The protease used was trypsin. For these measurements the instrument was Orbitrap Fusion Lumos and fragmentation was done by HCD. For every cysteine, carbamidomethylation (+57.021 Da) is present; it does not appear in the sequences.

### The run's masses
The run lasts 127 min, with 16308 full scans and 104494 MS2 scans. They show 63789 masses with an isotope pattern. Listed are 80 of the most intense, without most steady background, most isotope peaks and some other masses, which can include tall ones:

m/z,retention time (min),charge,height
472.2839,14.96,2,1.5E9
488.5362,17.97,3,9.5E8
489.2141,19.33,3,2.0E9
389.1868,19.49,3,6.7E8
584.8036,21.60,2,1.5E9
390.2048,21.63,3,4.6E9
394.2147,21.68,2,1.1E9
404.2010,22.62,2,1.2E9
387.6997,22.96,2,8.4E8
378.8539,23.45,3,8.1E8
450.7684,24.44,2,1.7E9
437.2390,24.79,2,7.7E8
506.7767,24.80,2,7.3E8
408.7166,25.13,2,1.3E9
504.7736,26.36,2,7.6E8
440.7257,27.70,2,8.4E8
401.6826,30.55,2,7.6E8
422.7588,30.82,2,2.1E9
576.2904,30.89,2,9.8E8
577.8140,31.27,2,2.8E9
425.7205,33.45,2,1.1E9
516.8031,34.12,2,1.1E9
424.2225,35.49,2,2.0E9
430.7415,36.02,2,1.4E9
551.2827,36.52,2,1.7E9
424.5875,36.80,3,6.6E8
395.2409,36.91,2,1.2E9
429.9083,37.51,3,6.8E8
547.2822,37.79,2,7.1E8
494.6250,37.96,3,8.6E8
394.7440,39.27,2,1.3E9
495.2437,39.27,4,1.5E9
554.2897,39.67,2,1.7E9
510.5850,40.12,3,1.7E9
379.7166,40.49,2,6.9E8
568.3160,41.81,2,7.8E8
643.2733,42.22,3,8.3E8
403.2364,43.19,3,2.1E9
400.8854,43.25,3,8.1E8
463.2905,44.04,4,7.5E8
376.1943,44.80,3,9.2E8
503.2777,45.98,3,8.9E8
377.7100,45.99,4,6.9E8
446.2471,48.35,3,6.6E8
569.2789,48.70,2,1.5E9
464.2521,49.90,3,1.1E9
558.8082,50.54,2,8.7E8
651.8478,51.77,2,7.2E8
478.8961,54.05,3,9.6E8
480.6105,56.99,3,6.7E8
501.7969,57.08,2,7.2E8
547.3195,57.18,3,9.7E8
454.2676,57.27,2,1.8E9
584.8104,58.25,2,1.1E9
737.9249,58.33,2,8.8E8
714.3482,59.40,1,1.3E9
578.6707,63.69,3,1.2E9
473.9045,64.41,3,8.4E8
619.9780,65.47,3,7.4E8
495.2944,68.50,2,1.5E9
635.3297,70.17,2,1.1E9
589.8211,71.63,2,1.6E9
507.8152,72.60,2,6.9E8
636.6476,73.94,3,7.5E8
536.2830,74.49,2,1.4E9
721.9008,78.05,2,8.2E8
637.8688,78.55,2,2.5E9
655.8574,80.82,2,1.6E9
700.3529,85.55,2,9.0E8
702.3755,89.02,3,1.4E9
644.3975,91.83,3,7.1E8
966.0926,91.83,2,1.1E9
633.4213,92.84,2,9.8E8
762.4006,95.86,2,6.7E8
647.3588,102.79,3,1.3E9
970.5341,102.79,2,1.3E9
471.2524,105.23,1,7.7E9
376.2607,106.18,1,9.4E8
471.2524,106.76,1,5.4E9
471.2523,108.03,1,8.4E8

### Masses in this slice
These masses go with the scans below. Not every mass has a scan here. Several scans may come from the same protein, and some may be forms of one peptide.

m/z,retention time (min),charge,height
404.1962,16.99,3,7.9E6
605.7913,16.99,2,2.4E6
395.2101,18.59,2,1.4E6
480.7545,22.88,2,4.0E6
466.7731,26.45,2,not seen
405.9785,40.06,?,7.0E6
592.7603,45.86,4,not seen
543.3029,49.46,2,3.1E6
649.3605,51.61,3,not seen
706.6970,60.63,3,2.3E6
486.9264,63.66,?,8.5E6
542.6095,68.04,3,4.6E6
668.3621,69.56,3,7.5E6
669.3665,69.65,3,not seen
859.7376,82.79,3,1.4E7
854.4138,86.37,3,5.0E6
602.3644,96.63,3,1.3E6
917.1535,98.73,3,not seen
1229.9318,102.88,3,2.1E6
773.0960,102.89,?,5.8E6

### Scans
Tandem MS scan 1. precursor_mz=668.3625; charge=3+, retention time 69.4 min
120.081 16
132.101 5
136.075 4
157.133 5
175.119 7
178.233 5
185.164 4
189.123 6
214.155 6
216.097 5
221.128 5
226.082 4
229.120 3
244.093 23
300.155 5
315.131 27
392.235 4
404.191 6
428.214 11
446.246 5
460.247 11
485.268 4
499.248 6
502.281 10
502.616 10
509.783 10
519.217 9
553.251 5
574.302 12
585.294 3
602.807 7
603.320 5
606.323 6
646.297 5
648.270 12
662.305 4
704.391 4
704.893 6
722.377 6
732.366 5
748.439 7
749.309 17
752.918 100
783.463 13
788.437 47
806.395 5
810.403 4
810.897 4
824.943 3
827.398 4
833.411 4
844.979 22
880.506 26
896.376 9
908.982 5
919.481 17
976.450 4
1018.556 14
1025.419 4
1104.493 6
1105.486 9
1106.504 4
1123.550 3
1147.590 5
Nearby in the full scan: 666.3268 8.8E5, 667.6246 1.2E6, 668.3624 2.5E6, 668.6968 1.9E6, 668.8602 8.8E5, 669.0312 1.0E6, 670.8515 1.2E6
Peak labels: y(1) at 175.119 | a(2) at 216.097 | b(2)-H2O at 226.082 | int LD at 229.120 | b(2) at 244.093 | int LDA at 300.155 | b(3) at 315.131 | y(8)^2 at 392.235 | b(4) at 428.214 | y(10)^2 at 485.268 | b(5) at 499.248 | y(14)^2 at 704.391 | y(14)^2 iso1 at 704.893 | y(15)^2 at 752.918 | y(8) at 783.463 | y(16)^2 at 788.437 | y(17)^2 at 844.979 | y(18)^2 at 880.506
Leading candidate: NEALAPPLLDADPVRGAGAR [90%]

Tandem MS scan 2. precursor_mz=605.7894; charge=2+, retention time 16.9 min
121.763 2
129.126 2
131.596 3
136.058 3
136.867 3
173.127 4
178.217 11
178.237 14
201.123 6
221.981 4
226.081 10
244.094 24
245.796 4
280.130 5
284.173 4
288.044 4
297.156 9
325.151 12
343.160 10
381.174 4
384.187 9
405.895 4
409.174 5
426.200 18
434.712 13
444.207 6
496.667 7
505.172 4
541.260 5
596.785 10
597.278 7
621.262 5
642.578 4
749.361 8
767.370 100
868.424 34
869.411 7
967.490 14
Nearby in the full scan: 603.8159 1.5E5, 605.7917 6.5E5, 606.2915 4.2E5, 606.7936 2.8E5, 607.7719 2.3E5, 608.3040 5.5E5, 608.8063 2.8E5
Peak labels: int VT at 201.123 | b(2)-H2O at 226.081 | b(2) at 244.094 | y(2) at 284.173 | b(3)-H2O at 325.151 | b(3) at 343.160 | y(6)^2 at 384.187 | b(4)-H2O at 426.200 | y(7)^2 at 434.712 | b(4) at 444.207 | b(5) at 541.260 | precursor-H2O^2 at 596.785 | precursor-NH3^2 at 597.278 | int PEEQH at 621.262 | y(6)-H2O at 749.361 | y(6) at 767.370 | y(7) at 868.424 | y(8) at 967.490
Leading candidate: ENVTPEEQHK [99%]

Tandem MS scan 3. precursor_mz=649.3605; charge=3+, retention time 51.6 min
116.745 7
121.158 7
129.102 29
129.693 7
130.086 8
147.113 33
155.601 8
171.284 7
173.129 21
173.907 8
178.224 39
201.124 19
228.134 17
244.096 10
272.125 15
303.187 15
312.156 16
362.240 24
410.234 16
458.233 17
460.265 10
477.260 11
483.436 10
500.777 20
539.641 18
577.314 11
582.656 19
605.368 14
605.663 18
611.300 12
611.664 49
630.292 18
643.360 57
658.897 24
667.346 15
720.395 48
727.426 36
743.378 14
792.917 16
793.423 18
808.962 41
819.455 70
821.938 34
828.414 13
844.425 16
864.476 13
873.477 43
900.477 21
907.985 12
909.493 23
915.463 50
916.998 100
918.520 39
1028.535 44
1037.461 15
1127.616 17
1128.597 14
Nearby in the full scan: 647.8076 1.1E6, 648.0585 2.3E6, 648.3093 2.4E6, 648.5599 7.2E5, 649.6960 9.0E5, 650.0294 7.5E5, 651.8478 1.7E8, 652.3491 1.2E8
Peak labels: y(1)-H2O at 129.102 | y(1)-NH3 at 130.086 | y(1) at 147.113 | a(2) at 173.129 | b(2) at 201.124 | y(5)^2 at 303.187 | b(3)-H2O at 312.156 | y(3) at 362.240 | y(7)^2 at 410.234 | b(8)^2 at 458.233 | y(4) at 477.260 | y(14)^3 at 539.641 | y(15)^3 at 582.656 | y(5) at 605.368 | y(16)^3 at 611.664 | b(5) at 630.292 | precursor-H2O^3 at 643.360 | y(12)^2 at 658.897 | y(6) at 720.395 | y(13)^2 at 727.426 | b(6) at 743.378 | b(14)^2 at 792.917 | b(14)^2 iso1 at 793.423 | y(14)^2 at 808.962 | y(7) at 819.455 | b(7) at 844.425 | y(15)-H2O^2 at 864.476 | y(15)^2 at 873.477 | b(16)^2 at 900.477 | y(16)-H2O^2 at 907.985 | b(8) at 915.463 | y(16)^2 at 916.998 | y(8) at 918.520 | b(9) at 1028.535 | b(10) at 1127.616
Leading candidate: ISEYHLTALVVDKDSKK [99%]

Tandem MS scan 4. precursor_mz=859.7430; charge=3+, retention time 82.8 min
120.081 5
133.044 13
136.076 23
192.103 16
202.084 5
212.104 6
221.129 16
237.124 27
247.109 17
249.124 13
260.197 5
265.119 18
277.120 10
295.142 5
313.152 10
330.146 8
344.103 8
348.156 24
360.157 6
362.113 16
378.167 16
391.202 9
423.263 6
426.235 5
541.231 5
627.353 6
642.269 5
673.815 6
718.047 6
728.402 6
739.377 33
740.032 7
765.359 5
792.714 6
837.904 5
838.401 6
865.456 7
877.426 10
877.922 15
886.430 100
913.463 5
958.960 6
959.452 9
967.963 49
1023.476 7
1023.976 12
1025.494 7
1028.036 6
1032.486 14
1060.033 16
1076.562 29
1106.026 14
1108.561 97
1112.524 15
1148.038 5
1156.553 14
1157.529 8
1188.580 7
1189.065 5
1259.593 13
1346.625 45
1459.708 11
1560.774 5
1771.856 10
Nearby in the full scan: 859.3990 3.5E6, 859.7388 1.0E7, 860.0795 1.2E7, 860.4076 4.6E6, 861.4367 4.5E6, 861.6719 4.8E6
Peak labels: imm(F) at 120.081 | imm(C(cam)) at 133.044 | imm(Y) at 136.076 | int PN at 212.104 | int TF-CO at 221.129 | a(2) at 237.124 | b(2)-H2O at 247.109 | int TF at 249.124 | y(2) at 260.197 | b(2) at 265.119 | int FE at 277.120 | int PNT-H2O at 295.142 | int PNT at 313.152 | b(3)-H2O at 348.156 | int TFE-H2O at 360.157 | int TFE at 378.167 | y(3) at 423.263 | int PNTI at 426.235 | int TFEY at 541.231 | y(5) at 627.353 | y(11)^2 at 673.815 | y(6) at 728.402 | y(14)^2 at 837.904 | y(14)^2 iso1 at 838.401 | y(7) at 865.456 | y(15)-H2O^2 at 877.426 | y(15)-NH3^2 at 877.922 | y(15)^2 at 886.430 | y(16)-H2O^2 at 958.960 | y(16)-NH3^2 at 959.452 | y(16)^2 at 967.963 | y(17)-H2O^2 at 1023.476 | y(17)-NH3^2 at 1023.976 | y(8) at 1025.494 | y(17)^2 at 1032.486 | y(18)^2 at 1106.026 | y(9) at 1112.524 | y(19)-NH3^2 at 1148.038 | y(19)^2 at 1156.553 | y(10) at 1259.593 | y(11) at 1346.625 | y(12) at 1459.708 | y(15) at 1771.856
Leading candidate: YTTFEYPNTISFSCHTGFYLK via the M+1 peak [90%]

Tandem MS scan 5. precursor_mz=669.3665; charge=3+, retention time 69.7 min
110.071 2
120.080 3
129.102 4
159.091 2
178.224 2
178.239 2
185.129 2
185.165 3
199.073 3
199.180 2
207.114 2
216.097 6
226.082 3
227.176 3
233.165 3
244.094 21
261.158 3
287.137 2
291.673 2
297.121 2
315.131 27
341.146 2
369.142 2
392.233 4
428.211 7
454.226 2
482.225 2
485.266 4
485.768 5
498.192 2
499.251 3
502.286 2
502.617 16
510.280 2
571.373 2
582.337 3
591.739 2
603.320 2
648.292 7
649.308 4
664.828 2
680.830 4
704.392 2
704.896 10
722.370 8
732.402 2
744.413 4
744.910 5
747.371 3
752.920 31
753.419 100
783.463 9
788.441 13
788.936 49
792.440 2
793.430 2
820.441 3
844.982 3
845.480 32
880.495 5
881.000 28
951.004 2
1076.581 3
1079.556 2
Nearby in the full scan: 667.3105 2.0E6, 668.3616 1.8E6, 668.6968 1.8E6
Peak labels: a(2) at 216.097 | b(2)-H2O at 226.082 | b(2) at 244.094 | a(3) at 287.137 | b(3)-H2O at 297.121 | b(3) at 315.131 | y(8)^2 at 392.233 | b(4) at 428.211 | b(5)-NH3 at 482.225 | y(10)^2 at 485.266 | y(10)^2 iso1 at 485.768 | b(5) at 499.251 | y(14)^2 at 704.392 | y(14)^2 iso1 at 704.896 | y(15)-NH3^2 at 744.413 | y(15)-NH3^2 iso1 at 744.910 | y(15)^2 at 752.920 | y(15)^2 iso1 at 753.419 | y(8) at 783.463 | y(16)^2 at 788.441 | y(16)^2 iso1 at 788.936 | y(17)^2 at 844.982 | y(17)^2 iso1 at 845.480 | y(18)^2 at 880.495 | y(18)^2 iso1 at 881.000
Leading candidate: NEALAPPLLDADPVRGAGAR via the M+3 peak [90%]

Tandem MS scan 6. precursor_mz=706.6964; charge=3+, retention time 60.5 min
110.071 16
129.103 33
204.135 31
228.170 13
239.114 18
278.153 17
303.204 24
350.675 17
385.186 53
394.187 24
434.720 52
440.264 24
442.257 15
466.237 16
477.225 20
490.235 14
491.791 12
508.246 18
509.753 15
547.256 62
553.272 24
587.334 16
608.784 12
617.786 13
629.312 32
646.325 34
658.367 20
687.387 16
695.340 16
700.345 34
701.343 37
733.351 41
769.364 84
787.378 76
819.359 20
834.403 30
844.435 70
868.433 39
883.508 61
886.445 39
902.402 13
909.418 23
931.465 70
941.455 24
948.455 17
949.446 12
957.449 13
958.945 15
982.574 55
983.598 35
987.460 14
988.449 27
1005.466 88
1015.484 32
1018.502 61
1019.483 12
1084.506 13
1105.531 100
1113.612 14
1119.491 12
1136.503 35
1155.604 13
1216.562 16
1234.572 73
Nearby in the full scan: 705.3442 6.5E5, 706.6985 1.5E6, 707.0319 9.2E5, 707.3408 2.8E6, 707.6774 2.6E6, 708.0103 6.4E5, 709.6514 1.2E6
Peak labels: y(1)-H2O at 129.103 | b(2) at 228.170 | y(2) at 278.153 | b(8)^2 at 442.257 | y(4) at 490.235 | b(9)^2 at 491.791 | y(5) at 547.256 | y(6) at 646.325 | b(6) at 687.387 | y(7) at 733.351 | y(8) at 834.403 | b(8) at 883.508 | y(9) at 948.455 | b(9) at 982.574 | y(10)-H2O at 987.460 | y(10)-NH3 at 988.449 | y(10) at 1005.466 | b(10) at 1113.612 | y(11)-NH3 at 1119.491 | y(11) at 1136.503
Leading candidate: VKYPQAPVVMGNTSVGPDMK [99%]
Likely interfering peptide: HTFSGVASVESSSGEAFHVGK (3+, m/z 707.34): y(2) at 204.135 | b(2) at 239.114 | y(3) at 303.204 | y(4) at 440.264 | y(5) at 587.334 | y(6) at 658.367 | b(7) at 700.345 | b(8) at 787.378 | y(8) at 844.435 | b(9) at 886.445 | y(9) at 931.465 | b(10) at 1015.484 | y(10) at 1018.502 | y(11) at 1105.531 | y(12) at 1234.572

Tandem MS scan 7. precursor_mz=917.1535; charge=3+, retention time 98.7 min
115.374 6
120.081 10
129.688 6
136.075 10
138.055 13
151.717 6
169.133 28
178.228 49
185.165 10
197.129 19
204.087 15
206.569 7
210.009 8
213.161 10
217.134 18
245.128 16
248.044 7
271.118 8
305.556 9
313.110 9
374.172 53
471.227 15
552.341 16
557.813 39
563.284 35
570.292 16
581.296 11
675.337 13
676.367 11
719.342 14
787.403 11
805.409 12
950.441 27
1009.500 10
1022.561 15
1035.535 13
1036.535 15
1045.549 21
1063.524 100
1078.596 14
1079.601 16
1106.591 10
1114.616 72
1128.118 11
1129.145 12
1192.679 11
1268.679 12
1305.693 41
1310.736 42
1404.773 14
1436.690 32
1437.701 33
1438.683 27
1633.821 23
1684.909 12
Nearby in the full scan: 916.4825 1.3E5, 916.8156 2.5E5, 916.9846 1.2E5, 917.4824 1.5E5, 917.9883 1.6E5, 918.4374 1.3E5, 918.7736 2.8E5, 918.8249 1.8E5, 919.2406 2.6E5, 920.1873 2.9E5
Peak labels: imm(F) at 120.081 | imm(Y) at 136.075 | int PFE at 374.172 | int PFEP at 471.227 | int PVIEI at 552.341 | y(10)^2 at 557.813 | y(5) at 563.284 | int PFEPV at 570.292 | y(6) at 676.367 | y(7)-H2O at 787.403 | y(7) at 805.409 | b(8) at 950.441 | a(9) at 1035.535 | a(9) iso1 at 1036.535 | b(9) at 1063.524 | y(10) at 1114.616 | y(12) at 1310.736 | b(12) at 1436.690 | b(12) iso1 at 1437.701
Leading candidate: YGIRDDMVLPFEPVPVIEIPDFGK via the M+3 peak [90%]

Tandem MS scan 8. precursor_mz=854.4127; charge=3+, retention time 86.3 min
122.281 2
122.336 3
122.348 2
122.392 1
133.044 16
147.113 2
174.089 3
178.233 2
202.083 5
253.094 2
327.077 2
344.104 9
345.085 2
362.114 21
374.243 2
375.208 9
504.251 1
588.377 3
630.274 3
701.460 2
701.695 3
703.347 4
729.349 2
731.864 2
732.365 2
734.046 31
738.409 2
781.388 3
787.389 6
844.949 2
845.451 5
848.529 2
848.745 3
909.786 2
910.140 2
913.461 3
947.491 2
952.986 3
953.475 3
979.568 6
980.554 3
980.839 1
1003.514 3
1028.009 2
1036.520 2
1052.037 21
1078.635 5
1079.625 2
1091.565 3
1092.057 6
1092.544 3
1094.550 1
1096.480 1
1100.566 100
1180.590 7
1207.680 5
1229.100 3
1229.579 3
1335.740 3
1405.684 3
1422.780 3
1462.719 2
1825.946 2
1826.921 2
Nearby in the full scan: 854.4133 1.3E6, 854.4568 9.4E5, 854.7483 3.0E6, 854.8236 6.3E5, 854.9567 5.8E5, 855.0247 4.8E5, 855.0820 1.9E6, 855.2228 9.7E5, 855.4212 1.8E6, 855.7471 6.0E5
Peak labels: imm(C(cam)) at 133.044 | y(1) at 147.113 | a(2) at 174.089 | b(2) at 202.083 | b(3)-H2O at 344.104 | b(3)-NH3 at 345.085 | b(3) at 362.114 | y(3) at 375.208 | y(4) at 504.251 | y(11)^2 at 703.347 | y(12)^2 at 731.864 | y(12)^2 iso1 at 732.365 | y(19)^3 at 734.046 | y(20)^3 at 787.389 | y(14)^2 at 844.949 | precursor-NH3^3 at 848.745 | y(16)^2 at 952.986 | y(17)^2 at 1003.514 | y(18)^2 at 1052.037 | y(19)-H2O^2 at 1091.565 | y(19)-NH3^2 at 1092.057 | y(19)^2 at 1100.566 | y(20)^2 at 1180.590 | y(12) at 1462.719
Leading candidate: NSCPPTSELLGSPDRLFWEPMK [99%]
Likely interfering peptide: SPTSQEVMFLTIQVK (2+, m/z 854.46): y(3) at 374.243 | y(5) at 588.377 | b(6) at 630.274 | y(6) at 701.460 | b(7) at 729.349 | y(7) at 848.529 | y(8) at 979.568 | y(9) at 1078.635 | y(10) at 1207.680 | y(11) at 1335.740 | y(12) at 1422.780

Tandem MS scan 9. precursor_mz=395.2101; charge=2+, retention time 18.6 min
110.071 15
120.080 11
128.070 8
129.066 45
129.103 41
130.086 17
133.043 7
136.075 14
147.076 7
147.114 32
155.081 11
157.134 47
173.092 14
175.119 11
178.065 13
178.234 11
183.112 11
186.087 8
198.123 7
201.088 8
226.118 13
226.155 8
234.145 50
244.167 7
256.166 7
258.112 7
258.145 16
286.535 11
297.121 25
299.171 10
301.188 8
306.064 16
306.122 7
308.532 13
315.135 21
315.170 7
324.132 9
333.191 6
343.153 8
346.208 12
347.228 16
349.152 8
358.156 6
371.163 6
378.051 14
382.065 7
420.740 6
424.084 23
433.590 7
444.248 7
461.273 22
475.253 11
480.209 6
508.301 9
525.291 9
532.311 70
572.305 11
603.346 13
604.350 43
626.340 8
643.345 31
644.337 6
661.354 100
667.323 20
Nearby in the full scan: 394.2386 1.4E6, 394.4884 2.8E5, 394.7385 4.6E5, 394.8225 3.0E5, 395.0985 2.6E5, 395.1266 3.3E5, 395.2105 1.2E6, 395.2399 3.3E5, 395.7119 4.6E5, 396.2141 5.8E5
Peak labels: y(1)-H2O at 129.103 | y(1)-NH3 at 130.086 | y(1) at 147.114 | b(2) at 258.112 | y(2)-NH3 at 258.145 | int VSQ at 315.170 | y(4)-NH3 at 444.248 | y(4) at 461.273 | y(5) at 532.311 | y(6)-H2O at 643.345 | y(6) at 661.354
Leading candidate: QEAVSQK [85%] / something unlisted [15%]

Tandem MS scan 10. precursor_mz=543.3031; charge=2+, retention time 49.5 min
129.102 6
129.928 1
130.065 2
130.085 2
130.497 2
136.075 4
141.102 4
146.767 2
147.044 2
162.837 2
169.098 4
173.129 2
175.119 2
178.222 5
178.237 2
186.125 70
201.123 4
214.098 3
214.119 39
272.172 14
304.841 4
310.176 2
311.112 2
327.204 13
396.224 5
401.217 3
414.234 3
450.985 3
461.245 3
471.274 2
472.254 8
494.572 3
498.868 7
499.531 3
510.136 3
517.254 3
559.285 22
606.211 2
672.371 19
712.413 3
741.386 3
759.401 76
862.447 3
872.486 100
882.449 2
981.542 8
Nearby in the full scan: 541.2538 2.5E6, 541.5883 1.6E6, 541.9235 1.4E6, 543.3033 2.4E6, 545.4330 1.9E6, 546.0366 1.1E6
Peak labels: int IS-CO at 173.129 | y(1) at 175.119 | a(2) at 186.125 | int IS at 201.123 | b(2) at 214.119 | y(2) at 272.172 | b(3)-NH3 at 310.176 | b(3) at 327.204 | b(4)-H2O at 396.224 | y(3) at 401.217 | b(4) at 414.234 | y(4) at 472.254 | y(5) at 559.285 | y(6) at 672.371 | y(7)-H2O at 741.386 | y(7) at 759.401 | y(8) at 872.486
Leading candidate: NVISLSAEPR [99%]

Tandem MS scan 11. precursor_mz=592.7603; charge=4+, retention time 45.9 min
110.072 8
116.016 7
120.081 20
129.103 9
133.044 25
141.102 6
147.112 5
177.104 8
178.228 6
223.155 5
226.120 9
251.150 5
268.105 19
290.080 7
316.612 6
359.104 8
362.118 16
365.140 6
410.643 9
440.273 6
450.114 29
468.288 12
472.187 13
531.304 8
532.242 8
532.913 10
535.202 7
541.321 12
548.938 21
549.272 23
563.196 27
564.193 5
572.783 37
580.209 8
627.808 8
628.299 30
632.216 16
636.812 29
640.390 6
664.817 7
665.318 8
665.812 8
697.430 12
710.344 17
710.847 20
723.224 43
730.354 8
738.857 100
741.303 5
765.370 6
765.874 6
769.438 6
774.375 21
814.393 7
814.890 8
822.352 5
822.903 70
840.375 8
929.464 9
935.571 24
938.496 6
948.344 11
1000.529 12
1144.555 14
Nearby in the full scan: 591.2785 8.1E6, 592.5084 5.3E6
Peak labels: imm(H) at 110.072 | imm(F) at 120.081 | y(1)-H2O at 129.103 | a(1) at 133.044 | y(1) at 147.112 | int PAG at 226.120 | b(2) at 290.080 | y(3) at 440.273 | b(3) at 450.114 | a(4) at 535.202 | y(4) at 541.321 | y(15)^3 at 548.938 | y(15)^3 iso1 at 549.272 | b(4) at 563.196 | y(10)^2 at 572.783 | y(11)-H2O^2 at 627.808 | y(11)-NH3^2 at 628.299 | y(11)^2 at 636.812 | y(5) at 640.390 | y(12)^2 at 710.344 | y(12)^2 iso1 at 710.847 | b(5) at 723.224 | y(13)^2 at 738.857 | y(14)-H2O^2 at 765.370 | y(14)-H2O^2 iso1 at 765.874 | y(6) at 769.438 | y(14)^2 at 774.375 | y(15)-NH3^2 at 814.393 | y(15)-NH3^2 iso1 at 814.890 | y(15)^2 at 822.903 | y(7) at 929.464 | b(8) at 948.344 | y(10) at 1144.555
Leading candidate: CECICPAGFQGSACEVTHRK via the M+1 peak [99%]

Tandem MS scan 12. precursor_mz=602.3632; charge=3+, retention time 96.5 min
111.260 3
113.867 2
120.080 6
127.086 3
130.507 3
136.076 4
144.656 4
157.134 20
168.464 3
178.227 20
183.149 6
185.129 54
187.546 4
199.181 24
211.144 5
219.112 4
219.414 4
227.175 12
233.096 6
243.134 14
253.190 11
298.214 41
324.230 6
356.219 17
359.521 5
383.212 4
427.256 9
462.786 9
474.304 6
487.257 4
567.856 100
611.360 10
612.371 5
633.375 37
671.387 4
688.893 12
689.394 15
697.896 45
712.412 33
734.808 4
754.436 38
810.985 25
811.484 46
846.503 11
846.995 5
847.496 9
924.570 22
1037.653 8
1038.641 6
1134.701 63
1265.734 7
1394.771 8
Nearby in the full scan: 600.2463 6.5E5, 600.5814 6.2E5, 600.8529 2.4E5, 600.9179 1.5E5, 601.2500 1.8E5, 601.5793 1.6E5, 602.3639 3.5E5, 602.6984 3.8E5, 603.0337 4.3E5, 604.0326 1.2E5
Peak labels: a(2) at 157.134 | int PL-CO at 183.149 | b(2) at 185.129 | int LL-CO at 199.181 | int PL at 211.144 | int LL at 227.175 | int LE at 243.134 | b(3) at 298.214 | int PLL at 324.230 | int LLE at 356.219 | int ALLE at 427.256 | y(8)^2 at 462.786 | y(4) at 474.304 | int LLEM at 487.257 | y(10)^2 at 567.856 | y(5) at 611.360 | y(11)^2 at 633.375 | b(6) at 671.387 | y(12)-H2O^2 at 688.893 | y(12)-NH3^2 at 689.394 | y(12)^2 at 697.896 | y(6) at 712.412 | y(13)^2 at 754.436 | y(14)^2 at 810.985 | y(7) at 811.484 | y(15)^2 at 846.503 | y(8) at 924.570 | y(9) at 1037.653 | y(10) at 1134.701 | y(11) at 1265.734 | y(12) at 1394.771
Leading candidate: IALLEMPLLVTHSIVR [99%]

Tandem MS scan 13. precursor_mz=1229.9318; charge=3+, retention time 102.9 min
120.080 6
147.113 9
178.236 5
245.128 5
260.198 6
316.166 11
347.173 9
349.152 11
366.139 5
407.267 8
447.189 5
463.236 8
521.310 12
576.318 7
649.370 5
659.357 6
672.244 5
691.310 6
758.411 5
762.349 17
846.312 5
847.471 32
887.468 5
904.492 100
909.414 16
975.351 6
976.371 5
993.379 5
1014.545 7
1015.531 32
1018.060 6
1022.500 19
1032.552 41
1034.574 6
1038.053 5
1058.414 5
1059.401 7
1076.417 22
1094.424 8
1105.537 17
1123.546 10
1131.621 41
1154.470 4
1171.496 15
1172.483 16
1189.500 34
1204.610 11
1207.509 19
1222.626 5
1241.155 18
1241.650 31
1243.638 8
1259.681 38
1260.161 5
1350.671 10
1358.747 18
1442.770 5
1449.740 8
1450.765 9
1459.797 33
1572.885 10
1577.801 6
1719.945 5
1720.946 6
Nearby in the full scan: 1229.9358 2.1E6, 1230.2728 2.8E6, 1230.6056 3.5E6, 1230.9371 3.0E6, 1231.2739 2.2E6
Peak labels: imm(F) at 120.080 | y(1) at 147.113 | int FP at 245.128 | y(2) at 260.198 | int PFA at 316.166 | b(3) at 349.152 | y(3) at 407.267 | int PDSF at 447.189 | int FPFA at 463.236 | y(4) at 521.310 | int PFAFI at 576.318 | y(5) at 649.370 | b(5) at 672.244 | int PDSFPF at 691.310 | b(7) at 846.312 | y(7) at 847.471 | y(8)-NH3 at 887.468 | y(8) at 904.492 | b(8) at 993.379 | y(9)-H2O at 1014.545 | y(9)-NH3 at 1015.531 | y(18)^2 at 1018.060 | y(9) at 1032.552 | b(9)-H2O at 1076.417 | b(9) at 1094.424 | y(10) at 1131.621 | b(10)-H2O at 1189.500 | b(10) at 1207.509 | y(22)^2 at 1241.155 | y(22)^2 iso1 at 1241.650 | y(11) at 1259.681 | y(12) at 1358.747 | y(13)-NH3 at 1442.770 | y(13) at 1459.797 | y(14) at 1572.885 | y(15) at 1719.945 | y(15) iso1 at 1720.946
Leading candidate: NSFYCSSFTIPDSFPFAFITVQVQGPTQNFIK [99%]

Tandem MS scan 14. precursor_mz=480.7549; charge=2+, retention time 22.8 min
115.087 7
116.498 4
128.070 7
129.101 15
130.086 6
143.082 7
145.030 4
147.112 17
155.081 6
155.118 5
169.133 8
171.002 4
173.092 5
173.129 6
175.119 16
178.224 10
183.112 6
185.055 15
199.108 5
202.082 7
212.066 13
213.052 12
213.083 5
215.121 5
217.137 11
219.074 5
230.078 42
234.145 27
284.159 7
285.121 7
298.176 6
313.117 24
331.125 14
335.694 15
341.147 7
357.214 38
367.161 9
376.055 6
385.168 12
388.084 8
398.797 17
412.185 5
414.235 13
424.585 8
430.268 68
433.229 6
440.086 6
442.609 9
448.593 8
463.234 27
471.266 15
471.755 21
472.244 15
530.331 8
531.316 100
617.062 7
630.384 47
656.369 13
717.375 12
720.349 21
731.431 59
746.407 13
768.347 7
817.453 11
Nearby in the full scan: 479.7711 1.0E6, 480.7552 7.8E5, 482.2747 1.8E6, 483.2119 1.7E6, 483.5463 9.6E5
Peak labels: y(1)-H2O at 129.101 | y(1)-NH3 at 130.086 | y(1) at 147.112 | int TP at 199.108 | a(2) at 202.082 | b(2)-H2O at 212.066 | b(2)-NH3 at 213.052 | b(2) at 230.078 | y(2) at 234.145 | int PVS at 284.159 | int VTP at 298.176 | b(3)-H2O at 313.117 | b(3) at 331.125 | y(7)-H2O^2 at 357.214 | b(4)-H2O at 412.185 | y(8)-H2O^2 at 414.235 | y(4) at 430.268 | precursor-H2O^2 at 471.755 | precursor-NH3^2 at 472.244 | y(5) at 531.316 | y(6) at 630.384 | y(7) at 731.431
Leading candidate: DNTVTPVSK [99%]

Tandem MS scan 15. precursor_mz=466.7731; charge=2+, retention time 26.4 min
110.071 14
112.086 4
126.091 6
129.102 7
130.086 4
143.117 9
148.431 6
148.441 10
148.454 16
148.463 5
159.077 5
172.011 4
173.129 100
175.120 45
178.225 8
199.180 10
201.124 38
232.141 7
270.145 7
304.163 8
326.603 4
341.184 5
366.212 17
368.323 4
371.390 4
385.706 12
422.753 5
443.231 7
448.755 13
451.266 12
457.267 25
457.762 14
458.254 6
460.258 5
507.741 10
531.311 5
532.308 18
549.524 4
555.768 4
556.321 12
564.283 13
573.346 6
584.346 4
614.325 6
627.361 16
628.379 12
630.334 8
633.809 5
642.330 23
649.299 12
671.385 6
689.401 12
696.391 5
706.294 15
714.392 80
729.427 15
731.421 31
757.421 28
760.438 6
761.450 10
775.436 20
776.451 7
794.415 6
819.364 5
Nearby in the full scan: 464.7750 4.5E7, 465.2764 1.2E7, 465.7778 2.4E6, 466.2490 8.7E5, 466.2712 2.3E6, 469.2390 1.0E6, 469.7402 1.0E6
Peak labels: imm(R-NH3) at 112.086 | int SA at 159.077 | a(2) at 173.129 | y(1) at 175.120 | b(2) at 201.124 | b(3)-H2O at 270.145 | y(2) at 304.163 | b(4)-H2O at 341.184 | y(6)^2 at 366.212 | y(7)^2 at 422.753 | y(3)-NH3 at 443.231 | precursor-H2O^2 at 457.267 | precursor-NH3^2 at 457.762 | y(3) at 460.258 | y(4)-NH3 at 556.321 | y(4) at 573.346 | y(5)-NH3 at 627.361 | b(6) at 628.379 | y(6)-NH3 at 714.392 | a(7) at 729.427 | y(6) at 731.421 | b(7) at 757.421
Leading candidate: SLSAIRER via the M+1 peak [99%]

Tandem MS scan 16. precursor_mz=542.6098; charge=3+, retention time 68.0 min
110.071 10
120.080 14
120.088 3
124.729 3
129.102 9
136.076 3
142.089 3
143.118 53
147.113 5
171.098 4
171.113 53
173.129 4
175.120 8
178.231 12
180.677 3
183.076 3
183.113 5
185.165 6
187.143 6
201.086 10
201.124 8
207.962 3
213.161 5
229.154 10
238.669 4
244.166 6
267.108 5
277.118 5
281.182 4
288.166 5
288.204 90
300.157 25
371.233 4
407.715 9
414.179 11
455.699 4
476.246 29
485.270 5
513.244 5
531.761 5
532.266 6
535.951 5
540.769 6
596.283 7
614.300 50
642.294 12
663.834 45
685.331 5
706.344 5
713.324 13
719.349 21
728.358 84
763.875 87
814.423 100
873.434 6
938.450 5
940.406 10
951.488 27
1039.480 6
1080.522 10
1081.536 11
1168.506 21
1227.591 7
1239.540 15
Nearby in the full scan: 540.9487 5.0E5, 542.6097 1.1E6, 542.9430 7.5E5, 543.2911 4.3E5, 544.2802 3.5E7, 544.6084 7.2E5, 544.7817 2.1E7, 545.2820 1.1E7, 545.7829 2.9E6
Peak labels: imm(H) at 110.071 | imm(F) at 120.080 | a(2) at 143.118 | b(2) at 171.113 | y(1) at 175.120 | int AE-H2O at 183.076 | int AE at 201.086 | int EH at 267.108 | int FE at 277.118 | y(2) at 288.204 | b(3) at 300.157 | y(6)^2 at 407.715 | int FEH at 414.179 | y(7)^2 at 476.246 | int VFEH at 513.244 | y(8)-H2O^2 at 531.761 | y(8)-H2O^2 iso1 at 532.266 | y(8)^2 at 540.769 | y(9)^2 at 614.300 | y(10)^2 at 663.834 | y(11)-H2O^2 at 719.349 | y(11)^2 at 728.358 | y(12)^2 at 763.875 | y(6) at 814.423 | y(7) at 951.488 | y(8) at 1080.522 | y(9) at 1227.591
Leading candidate: VAEVFEHPQWDLR [99%]

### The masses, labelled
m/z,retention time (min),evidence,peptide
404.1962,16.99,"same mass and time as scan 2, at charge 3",ENVTPEEQHK
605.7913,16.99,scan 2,ENVTPEEQHK
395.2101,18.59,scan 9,QEAVSQK
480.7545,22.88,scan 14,DNTVTPVSK
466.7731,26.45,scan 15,SLSAIRER via the M+1 peak
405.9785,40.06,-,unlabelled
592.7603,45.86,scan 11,CECICPAGFQGSACEVTHRK via the M+1 peak
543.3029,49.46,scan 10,NVISLSAEPR
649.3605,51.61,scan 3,ISEYHLTALVVDKDSKK
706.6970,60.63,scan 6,VKYPQAPVVMGNTSVGPDMK
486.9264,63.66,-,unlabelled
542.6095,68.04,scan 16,VAEVFEHPQWDLR
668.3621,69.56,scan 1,NEALAPPLLDADPVRGAGAR
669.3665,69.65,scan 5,NEALAPPLLDADPVRGAGAR via the M+3 peak
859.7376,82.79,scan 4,YTTFEYPNTISFSCHTGFYLK via the M+1 peak
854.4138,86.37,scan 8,NSCPPTSELLGSPDRLFWEPMK
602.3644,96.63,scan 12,IALLEMPLLVTHSIVR
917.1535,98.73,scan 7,YGIRDDMVLPFEPVPVIEIPDFGK via the M+3 peak
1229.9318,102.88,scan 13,NSFYCSSFTIPDSFPFAFITVQVQGPTQNFIK
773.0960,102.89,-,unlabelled